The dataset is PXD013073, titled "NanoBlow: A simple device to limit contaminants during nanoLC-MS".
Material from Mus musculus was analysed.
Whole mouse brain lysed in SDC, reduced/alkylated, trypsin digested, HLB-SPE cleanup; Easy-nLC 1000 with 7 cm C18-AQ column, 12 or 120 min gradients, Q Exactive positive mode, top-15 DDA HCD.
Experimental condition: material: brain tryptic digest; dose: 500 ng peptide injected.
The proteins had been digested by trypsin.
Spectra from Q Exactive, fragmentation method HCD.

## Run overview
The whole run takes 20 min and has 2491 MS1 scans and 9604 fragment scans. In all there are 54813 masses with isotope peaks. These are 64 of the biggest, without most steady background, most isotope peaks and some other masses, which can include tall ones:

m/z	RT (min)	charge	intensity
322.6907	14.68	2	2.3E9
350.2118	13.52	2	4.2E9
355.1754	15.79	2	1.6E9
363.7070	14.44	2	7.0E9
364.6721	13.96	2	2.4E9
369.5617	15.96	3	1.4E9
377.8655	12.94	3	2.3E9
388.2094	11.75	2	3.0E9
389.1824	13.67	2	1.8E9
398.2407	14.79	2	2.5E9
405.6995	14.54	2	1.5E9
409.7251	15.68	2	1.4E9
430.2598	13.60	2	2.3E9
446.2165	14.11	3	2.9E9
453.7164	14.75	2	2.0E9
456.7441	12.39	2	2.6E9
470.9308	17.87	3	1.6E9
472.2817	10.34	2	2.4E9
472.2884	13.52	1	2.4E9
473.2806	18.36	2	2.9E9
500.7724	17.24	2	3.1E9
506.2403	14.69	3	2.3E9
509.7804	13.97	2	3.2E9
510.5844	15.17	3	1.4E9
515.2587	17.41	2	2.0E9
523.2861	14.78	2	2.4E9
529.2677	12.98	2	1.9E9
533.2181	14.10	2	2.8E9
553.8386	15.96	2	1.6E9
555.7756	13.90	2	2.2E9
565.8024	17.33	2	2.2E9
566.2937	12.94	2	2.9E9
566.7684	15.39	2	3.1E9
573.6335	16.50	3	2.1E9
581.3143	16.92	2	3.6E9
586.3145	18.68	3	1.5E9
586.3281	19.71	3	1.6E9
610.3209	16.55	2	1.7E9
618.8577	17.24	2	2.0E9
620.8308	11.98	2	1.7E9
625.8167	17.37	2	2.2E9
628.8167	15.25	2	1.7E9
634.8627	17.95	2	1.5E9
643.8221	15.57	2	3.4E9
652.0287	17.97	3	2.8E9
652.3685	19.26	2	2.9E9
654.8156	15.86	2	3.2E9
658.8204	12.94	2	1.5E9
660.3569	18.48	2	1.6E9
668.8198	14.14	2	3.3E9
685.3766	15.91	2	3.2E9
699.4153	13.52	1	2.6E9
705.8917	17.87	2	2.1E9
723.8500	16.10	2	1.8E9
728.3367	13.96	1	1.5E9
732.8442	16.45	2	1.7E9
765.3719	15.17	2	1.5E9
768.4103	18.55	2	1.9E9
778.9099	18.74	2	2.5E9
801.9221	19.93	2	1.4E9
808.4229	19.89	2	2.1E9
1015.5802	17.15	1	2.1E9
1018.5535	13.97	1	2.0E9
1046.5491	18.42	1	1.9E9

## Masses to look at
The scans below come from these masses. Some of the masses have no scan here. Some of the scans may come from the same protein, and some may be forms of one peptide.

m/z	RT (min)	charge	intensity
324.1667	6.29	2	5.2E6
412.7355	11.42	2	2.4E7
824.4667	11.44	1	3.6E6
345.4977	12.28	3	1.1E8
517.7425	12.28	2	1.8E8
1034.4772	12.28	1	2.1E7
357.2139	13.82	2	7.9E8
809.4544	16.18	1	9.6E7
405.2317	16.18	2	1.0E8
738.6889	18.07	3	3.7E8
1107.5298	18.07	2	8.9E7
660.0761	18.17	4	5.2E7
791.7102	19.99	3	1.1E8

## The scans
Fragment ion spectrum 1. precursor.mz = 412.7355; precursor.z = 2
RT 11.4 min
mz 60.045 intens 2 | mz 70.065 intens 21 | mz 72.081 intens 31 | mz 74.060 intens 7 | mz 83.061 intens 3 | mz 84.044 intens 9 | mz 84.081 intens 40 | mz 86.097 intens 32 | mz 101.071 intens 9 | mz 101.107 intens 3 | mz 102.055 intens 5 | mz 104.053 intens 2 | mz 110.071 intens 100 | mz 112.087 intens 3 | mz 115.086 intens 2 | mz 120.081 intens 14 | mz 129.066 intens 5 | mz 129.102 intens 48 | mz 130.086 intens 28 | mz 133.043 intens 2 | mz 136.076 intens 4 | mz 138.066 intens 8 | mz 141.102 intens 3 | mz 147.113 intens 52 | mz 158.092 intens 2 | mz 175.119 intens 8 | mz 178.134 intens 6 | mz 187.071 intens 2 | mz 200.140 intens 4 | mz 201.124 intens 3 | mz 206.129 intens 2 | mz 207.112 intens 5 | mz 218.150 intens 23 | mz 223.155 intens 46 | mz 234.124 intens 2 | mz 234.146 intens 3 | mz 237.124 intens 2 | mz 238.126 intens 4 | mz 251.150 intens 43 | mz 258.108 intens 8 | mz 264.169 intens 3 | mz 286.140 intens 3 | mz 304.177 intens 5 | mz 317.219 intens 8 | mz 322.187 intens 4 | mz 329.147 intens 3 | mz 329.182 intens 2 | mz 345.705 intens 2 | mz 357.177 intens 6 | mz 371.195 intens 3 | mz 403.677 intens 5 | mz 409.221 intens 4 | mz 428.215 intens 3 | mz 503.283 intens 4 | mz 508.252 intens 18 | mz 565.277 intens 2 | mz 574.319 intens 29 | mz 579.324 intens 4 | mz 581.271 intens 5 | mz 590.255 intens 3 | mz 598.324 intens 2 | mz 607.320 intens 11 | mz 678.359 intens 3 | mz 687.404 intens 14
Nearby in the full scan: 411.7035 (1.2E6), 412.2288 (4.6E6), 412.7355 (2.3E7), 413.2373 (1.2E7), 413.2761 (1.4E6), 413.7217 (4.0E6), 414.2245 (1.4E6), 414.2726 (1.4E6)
Top candidate: HLAGEVAK [99%]
Annotation:
72.081: Imm-V
84.044: Imm-E-18
84.081: Imm-K-17
86.097: Imm-L/I
101.071: internal AG-28
101.107: Imm-K
102.055: Imm-E
110.071: Imm-H
129.066: internal AG
129.102: y1-18
130.086: y1-17
147.113: y1
187.071: internal GE
200.140: y2-18
201.124: y2-17
218.150: y2
223.155: a2
251.150: b2
258.108: internal AGE
286.140: internal GEV
304.177: b3-18
317.219: y3
322.187: b3
357.177: internal AGEV
371.195: internal LAGE
503.283: y5
508.252: b5
574.319: y6
579.324: a6
607.320: b6
678.359: b7
687.404: y7

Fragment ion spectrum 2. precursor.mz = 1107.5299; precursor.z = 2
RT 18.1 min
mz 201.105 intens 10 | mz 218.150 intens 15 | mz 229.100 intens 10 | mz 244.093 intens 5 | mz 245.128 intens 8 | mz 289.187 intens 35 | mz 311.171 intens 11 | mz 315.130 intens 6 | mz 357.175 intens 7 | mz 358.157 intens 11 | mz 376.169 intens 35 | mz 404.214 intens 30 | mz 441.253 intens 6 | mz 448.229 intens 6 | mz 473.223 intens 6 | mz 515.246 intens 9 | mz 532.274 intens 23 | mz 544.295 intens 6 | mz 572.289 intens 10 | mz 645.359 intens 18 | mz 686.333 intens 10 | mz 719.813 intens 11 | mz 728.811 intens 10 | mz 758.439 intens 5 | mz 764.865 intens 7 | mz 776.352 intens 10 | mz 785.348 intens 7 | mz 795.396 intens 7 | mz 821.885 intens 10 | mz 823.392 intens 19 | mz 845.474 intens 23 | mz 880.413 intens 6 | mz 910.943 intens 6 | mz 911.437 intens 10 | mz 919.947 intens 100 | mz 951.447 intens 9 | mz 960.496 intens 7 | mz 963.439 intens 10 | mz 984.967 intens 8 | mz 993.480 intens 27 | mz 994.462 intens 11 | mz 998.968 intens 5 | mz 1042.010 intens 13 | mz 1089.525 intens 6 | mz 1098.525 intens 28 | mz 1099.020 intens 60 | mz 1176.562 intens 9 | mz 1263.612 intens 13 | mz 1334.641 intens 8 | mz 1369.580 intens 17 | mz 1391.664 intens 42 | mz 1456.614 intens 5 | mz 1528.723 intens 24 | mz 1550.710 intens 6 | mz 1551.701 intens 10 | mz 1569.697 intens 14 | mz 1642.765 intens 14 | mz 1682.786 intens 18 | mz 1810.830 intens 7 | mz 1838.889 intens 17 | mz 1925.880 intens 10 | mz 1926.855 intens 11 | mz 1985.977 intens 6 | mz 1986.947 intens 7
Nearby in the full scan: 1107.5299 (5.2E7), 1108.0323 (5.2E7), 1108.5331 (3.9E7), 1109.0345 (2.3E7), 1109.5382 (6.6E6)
Top candidate: MPFPVNHGASSEDSLLQDAAK [99%]
Annotation:
201.105: a2
218.150: y2
229.100: b2
244.093: internal QD
245.128: internal PF
289.187: y3
311.171: internal PVN
315.130: internal QDA
357.175: internal LQD
358.157: b3-18
376.169: b3
404.214: y4
441.253: internal PFPV
448.229: internal PVNH
473.223: b4
515.246: y5-17
532.274: y5
544.295: a5
572.289: b5
645.359: y6
686.333: b6
719.813: b14-18(2+)
728.811: b14(2+)
758.439: y7
764.865: y15(2+)
776.352: b15-18(2+)
785.348: b15(2+)
795.396: a7
821.885: y16(2+)
823.392: b7
845.474: y8
880.413: b8
910.943: y18-18(2+)
911.437: y18-17(2+)
919.947: y18(2+)
951.447: b9
960.496: y9
963.439: b18(2+)
984.967: y19-17(2+)
993.480: y19(2+)
1042.010: y20(2+)
1098.525: p-18(2+)
1099.020: p-17(2+)
1263.612: y12
1334.641: y13
1369.580: b13
1391.664: y14
1456.614: b14
1528.723: y15
1551.701: b15-18
1569.697: b15
1642.765: y16
1682.786: b16
1810.830: b17
1838.889: y18
1925.880: b18

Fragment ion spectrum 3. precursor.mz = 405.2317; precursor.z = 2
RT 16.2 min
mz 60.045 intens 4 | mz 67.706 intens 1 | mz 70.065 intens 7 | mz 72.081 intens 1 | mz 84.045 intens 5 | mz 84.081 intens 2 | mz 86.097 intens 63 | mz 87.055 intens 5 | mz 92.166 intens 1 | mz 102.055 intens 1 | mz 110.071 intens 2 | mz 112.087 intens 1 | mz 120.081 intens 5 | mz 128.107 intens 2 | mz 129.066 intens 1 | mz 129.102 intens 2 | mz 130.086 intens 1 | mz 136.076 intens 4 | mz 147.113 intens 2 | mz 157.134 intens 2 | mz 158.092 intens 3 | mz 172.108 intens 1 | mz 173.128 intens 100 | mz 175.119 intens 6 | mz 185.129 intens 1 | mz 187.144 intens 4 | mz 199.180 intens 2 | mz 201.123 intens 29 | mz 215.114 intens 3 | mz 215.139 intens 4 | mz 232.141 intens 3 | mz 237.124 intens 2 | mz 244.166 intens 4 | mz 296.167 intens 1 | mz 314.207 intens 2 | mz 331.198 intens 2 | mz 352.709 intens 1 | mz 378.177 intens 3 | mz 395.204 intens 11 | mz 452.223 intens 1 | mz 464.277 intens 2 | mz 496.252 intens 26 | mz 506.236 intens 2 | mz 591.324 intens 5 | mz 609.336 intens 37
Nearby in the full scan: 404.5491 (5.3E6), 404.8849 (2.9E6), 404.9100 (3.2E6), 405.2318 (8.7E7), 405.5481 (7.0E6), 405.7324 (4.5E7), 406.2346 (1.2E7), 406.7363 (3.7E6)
Top candidate: SLLTYGR [99%]
Annotation:
60.045: a1
86.097: Imm-L/I
112.087: Imm-R-17
136.076: Imm-Y
158.092: y1-17
173.128: a2
175.119: y1
187.144: internal LT-28
201.123: b2
215.114: y2-17
215.139: internal LT
232.141: y2
296.167: y5-18(2+)
314.207: b3
352.709: y6-18(2+)
378.177: y3-17
395.204: y3
496.252: y4
591.324: y5-18
609.336: y5

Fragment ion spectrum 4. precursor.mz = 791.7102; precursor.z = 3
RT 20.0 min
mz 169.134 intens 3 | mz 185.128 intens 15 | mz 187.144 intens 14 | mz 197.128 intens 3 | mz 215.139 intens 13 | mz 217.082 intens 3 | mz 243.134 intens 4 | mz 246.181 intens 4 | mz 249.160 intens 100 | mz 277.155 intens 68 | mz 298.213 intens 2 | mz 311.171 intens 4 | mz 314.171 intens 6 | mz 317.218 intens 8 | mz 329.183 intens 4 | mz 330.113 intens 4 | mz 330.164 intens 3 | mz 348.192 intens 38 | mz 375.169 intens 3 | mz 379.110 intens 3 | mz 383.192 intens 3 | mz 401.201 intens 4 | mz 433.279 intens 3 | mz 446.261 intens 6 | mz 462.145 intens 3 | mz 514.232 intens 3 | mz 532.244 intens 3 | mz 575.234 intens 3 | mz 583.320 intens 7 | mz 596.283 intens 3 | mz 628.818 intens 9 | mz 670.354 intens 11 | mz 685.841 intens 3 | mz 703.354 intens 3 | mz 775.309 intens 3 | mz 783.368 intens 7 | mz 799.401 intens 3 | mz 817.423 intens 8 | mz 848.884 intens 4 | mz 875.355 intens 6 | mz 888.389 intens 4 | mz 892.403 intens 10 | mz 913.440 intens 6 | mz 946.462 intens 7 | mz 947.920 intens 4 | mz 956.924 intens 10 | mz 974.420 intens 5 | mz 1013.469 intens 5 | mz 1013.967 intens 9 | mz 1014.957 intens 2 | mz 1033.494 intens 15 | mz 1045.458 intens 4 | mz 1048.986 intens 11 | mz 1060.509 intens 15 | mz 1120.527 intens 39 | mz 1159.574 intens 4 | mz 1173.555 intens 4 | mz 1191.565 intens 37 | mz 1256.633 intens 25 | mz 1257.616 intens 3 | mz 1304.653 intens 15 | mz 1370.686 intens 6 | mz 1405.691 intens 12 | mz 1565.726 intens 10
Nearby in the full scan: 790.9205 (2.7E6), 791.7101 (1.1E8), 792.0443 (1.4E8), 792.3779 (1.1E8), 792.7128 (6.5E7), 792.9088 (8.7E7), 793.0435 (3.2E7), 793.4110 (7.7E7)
Top candidate: YLALESMC[Carbamidomethyl]TLASSEFSHEAVK [99%]
Annotation:
185.128: internal LA
187.144: internal TL-28
197.128: internal TL-18
215.139: internal TL
217.082: internal ES
243.134: internal LE
246.181: y2
249.160: a2
277.155: b2
298.213: internal LAL
314.171: internal ALE
317.218: y3
330.164: internal LES
348.192: b3
375.169: internal C[Carbamidomethyl]TL
379.110: internal SMC[Carbamidomethyl]
401.201: internal ALES
446.261: y4
583.320: y5
596.283: y11(2+)
670.354: y6
703.354: y13(2+)
783.368: y14(2+)
817.423: y7
848.884: y15(2+)
892.403: y16(2+)
946.462: y8
947.920: y17-18(2+)
956.924: y17(2+)
1013.469: y18(2+)
1013.967: y18(2+) 13C
1033.494: y9
1048.986: y19(2+)
1120.527: y10
1173.555: y11-18
1191.565: y11
1304.653: y12
1405.691: y13
1565.726: y14

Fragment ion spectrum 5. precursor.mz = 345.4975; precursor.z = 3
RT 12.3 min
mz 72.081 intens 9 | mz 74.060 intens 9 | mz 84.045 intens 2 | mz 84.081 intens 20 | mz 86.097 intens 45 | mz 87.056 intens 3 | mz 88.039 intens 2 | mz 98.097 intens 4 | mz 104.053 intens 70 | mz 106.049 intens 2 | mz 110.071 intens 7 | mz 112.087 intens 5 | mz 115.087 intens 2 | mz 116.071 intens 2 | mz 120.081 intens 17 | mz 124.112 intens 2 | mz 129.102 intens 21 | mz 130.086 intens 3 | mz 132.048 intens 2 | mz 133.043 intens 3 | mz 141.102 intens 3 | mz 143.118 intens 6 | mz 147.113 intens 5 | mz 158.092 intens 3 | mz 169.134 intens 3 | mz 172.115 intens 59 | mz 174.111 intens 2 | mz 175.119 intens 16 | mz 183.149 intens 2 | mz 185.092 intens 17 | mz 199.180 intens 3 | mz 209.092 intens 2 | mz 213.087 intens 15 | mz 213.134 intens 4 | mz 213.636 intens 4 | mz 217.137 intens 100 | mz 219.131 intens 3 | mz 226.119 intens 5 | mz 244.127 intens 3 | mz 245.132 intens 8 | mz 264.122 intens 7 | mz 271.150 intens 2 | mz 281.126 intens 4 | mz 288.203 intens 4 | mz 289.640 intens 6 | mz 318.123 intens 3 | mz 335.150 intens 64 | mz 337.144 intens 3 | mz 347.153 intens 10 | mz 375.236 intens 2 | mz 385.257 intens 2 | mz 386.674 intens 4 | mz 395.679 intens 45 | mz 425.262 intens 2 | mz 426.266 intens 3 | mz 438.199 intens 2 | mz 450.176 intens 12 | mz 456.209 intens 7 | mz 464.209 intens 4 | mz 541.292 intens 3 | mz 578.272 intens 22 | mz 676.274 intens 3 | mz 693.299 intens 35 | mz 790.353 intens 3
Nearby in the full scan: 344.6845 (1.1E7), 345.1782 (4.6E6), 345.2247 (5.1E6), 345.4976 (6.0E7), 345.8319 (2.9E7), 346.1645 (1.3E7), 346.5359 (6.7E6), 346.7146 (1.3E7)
Top candidate: MLPDKDC[Carbamidomethyl]R [99%]
Annotation:
84.081: Imm-K-17
86.097: Imm-L/I
88.039: Imm-D
104.053: Imm-M
112.087: Imm-R-17
133.043: Imm-C(cam)
158.092: y1-17
175.119: y1
185.092: internal PD-28
213.087: internal PD
217.137: a2
244.127: internal DK
245.132: b2
264.122: y6(3+)
281.126: y4-17(2+)
289.640: y4(2+)
318.123: y2-17
335.150: y2
347.153: y5(2+)
386.674: y6-18(2+)
395.679: y6(2+)
450.176: y3
456.209: internal PDKD
578.272: y4
676.274: y5-17
693.299: y5
790.353: y6

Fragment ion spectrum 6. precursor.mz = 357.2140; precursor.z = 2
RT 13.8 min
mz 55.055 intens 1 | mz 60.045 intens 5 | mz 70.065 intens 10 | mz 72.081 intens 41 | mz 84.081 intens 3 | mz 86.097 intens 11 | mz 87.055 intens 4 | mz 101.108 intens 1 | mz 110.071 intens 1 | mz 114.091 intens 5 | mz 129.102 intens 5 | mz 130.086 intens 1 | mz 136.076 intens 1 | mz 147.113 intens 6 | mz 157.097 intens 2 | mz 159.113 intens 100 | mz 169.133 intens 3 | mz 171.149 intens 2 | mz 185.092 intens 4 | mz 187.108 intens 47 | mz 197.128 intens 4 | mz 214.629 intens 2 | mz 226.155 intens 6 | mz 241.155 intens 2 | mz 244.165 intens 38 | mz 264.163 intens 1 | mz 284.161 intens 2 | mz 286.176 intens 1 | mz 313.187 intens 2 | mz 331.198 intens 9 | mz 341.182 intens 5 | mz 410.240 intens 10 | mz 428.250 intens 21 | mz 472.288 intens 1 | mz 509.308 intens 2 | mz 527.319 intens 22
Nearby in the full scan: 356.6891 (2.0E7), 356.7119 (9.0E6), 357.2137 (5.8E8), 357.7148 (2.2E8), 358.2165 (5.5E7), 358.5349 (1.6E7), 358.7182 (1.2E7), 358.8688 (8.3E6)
Top candidate: TLAPSPK [45%]
Annotation:
60.045: Imm-S
70.065: Imm-P
84.081: Imm-K-17
86.097: Imm-L/I
101.108: Imm-K
129.102: y1-18
130.086: y1-17
147.113: y1
197.128: b2-18
214.629: y4(2+)
226.155: y2-18
244.165: y2
286.176: b3
313.187: y3-18
331.198: y3
410.240: y4-18
428.250: y4

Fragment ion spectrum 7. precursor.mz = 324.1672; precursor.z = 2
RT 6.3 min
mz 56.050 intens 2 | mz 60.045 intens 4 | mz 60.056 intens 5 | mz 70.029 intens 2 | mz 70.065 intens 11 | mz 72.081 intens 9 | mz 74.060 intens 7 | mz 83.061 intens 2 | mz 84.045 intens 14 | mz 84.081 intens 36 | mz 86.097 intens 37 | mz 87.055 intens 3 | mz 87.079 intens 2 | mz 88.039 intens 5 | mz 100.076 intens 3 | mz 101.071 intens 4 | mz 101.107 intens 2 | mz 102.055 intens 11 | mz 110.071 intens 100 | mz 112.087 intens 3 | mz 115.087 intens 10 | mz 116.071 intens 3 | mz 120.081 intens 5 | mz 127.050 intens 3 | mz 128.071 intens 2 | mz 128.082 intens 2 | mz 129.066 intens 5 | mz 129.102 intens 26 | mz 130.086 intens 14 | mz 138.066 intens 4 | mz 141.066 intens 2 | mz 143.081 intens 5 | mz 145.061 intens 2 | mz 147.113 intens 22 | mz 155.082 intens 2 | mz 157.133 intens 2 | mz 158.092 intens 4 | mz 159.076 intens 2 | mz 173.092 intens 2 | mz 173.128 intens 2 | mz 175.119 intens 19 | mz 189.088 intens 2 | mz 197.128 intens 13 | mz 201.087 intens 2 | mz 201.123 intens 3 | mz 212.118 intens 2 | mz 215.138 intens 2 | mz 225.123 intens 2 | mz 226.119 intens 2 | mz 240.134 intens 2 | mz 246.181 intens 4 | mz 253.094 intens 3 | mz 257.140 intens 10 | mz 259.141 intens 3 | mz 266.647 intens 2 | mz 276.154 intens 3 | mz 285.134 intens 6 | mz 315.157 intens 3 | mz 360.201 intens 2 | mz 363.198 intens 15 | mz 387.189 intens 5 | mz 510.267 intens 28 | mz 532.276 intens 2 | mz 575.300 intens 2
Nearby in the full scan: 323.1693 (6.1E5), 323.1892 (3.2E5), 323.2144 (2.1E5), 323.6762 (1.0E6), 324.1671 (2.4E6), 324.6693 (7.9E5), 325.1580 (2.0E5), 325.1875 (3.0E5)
Top candidate: no reliable match

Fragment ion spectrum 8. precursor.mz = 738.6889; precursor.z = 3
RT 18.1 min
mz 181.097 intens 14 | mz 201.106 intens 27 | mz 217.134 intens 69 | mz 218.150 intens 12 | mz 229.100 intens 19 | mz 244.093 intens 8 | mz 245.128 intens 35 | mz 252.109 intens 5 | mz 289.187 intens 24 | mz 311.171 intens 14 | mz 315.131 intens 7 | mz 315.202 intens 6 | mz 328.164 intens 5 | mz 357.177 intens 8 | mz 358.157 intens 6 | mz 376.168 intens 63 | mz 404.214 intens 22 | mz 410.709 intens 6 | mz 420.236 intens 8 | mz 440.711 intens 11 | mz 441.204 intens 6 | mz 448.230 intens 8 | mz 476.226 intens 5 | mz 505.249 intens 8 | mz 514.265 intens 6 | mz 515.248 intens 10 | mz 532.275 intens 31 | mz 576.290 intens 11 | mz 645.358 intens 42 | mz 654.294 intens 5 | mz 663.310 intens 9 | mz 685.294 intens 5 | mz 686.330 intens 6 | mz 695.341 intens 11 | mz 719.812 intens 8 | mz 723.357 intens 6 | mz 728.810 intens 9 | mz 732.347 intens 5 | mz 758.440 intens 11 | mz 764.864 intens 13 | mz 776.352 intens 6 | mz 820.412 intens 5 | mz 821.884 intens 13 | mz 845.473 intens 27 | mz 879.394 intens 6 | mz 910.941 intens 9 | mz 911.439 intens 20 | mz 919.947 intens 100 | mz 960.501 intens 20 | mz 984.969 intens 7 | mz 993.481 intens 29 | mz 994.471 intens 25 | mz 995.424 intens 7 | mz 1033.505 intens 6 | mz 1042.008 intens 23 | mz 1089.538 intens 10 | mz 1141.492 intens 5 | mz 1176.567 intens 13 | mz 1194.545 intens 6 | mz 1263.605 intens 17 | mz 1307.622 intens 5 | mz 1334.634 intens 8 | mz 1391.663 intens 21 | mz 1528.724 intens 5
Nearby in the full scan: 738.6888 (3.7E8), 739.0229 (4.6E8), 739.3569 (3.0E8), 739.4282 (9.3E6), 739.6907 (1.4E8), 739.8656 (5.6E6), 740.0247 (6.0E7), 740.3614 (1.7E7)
The same neutral mass as scan 2, at another charge and at about the same time. Recurring here: scan 2's y13, y14, y15, y15(2+), y16(2+), y18(2+), y19(2+) and y20(2+).
Top candidate: MPFPVNHGASSEDSLLQDAAK [99%]
Annotation:
201.106: a2
217.134: internal PF-28
218.150: y2
229.100: b2
244.093: internal QD
245.128: internal PF
252.109: internal NH
289.187: y3
311.171: internal PVN
315.131: internal QDA
357.177: internal LQD
358.157: b3-18
376.168: b3
404.214: y4
440.711: b8(2+)
448.230: internal PVNH
476.226: b9(2+)
505.249: internal PVNHG
514.265: y5-18
515.248: y5-17
532.275: y5
576.290: internal PVNHGA
645.358: y6
685.294: b13(2+)
686.330: b6
719.812: b14-18(2+)
728.810: b14(2+)
758.440: y7
764.864: y15(2+)
776.352: b15-18(2+)
821.884: y16(2+)
845.473: y8
910.941: y18-18(2+)
911.439: y18-17(2+)
919.947: y18(2+)
960.501: y9
984.969: y19-17(2+)
993.481: y19(2+)
1033.505: y20-17(2+)
1042.008: y20(2+)
1089.538: y10
1176.567: y11
1263.605: y12
1334.634: y13
1391.663: y14
1528.724: y15

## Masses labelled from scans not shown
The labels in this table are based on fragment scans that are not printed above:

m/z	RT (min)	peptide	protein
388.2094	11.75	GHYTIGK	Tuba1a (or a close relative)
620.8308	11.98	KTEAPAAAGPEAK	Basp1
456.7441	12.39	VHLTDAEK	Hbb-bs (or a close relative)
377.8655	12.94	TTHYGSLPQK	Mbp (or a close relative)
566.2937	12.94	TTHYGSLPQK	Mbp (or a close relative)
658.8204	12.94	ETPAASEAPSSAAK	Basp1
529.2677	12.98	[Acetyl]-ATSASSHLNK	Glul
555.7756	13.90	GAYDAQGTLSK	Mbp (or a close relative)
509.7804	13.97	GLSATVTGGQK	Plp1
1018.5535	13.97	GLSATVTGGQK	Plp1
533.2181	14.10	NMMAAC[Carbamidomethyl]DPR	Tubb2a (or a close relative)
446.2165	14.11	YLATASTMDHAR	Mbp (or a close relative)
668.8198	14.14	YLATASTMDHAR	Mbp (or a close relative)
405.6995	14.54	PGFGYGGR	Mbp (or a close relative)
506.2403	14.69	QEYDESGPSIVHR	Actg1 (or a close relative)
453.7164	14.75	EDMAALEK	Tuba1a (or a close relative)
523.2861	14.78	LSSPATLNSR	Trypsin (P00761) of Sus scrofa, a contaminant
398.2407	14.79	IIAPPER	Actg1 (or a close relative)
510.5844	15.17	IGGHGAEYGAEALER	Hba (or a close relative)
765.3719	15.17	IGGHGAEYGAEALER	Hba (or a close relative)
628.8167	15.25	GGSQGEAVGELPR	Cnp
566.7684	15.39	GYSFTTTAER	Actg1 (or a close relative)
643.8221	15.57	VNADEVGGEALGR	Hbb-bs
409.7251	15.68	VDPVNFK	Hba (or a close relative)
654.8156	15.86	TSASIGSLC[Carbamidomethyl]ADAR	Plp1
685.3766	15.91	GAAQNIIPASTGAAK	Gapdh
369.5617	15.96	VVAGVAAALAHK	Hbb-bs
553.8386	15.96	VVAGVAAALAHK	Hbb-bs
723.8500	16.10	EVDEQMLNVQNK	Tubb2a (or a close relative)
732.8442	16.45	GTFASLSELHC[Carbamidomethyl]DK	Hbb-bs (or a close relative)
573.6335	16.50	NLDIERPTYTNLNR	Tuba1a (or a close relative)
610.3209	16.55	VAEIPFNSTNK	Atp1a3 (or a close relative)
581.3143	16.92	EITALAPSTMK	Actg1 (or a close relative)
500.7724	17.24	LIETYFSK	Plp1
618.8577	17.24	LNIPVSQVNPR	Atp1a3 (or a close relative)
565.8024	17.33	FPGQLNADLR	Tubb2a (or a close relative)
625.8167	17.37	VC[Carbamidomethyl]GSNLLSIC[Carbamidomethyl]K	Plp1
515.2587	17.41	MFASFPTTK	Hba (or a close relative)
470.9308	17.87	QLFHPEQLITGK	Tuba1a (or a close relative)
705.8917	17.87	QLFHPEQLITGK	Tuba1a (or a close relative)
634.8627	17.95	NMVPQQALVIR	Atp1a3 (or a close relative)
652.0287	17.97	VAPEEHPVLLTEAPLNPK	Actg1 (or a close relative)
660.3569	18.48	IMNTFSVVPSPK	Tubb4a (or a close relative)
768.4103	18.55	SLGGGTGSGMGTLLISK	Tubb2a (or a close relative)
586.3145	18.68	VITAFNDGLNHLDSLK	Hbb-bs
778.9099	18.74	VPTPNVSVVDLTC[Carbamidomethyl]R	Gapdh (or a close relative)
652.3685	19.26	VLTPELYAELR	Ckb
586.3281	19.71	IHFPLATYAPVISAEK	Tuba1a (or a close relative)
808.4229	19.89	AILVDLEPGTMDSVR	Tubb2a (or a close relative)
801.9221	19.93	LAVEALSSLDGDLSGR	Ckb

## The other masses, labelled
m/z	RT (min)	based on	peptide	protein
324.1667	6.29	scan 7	unknown	-
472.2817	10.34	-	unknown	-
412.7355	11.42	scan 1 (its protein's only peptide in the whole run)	HLAGEVAK	Psmd2 (rests on one peptide)
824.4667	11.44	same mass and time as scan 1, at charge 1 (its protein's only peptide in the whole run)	HLAGEVAK	Psmd2 (rests on one peptide)
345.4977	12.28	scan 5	MLPDKDC[Carbamidomethyl]R	Cfl1
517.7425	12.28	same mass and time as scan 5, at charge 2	MLPDKDC[Carbamidomethyl]R	Cfl1
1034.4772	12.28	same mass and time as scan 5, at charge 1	MLPDKDC[Carbamidomethyl]R	Cfl1
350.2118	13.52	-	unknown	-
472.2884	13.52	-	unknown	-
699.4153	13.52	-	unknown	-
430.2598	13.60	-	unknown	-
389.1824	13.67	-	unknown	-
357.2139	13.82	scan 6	TLAPSPK (only a guess)	-
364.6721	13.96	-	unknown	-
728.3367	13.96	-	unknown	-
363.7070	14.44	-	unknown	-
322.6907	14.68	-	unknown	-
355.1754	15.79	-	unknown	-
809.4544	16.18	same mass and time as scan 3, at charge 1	SLLTYGR	Uqcrc1
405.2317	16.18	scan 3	SLLTYGR	Uqcrc1
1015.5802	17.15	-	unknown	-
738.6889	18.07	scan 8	MPFPVNHGASSEDSLLQDAAK	Uchl1
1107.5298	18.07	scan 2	MPFPVNHGASSEDSLLQDAAK	Uchl1
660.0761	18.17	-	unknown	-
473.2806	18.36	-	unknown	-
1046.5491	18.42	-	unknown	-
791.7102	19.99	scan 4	YLALESMC[Carbamidomethyl]TLASSEFSHEAVK	Ap2a2 (or a close relative)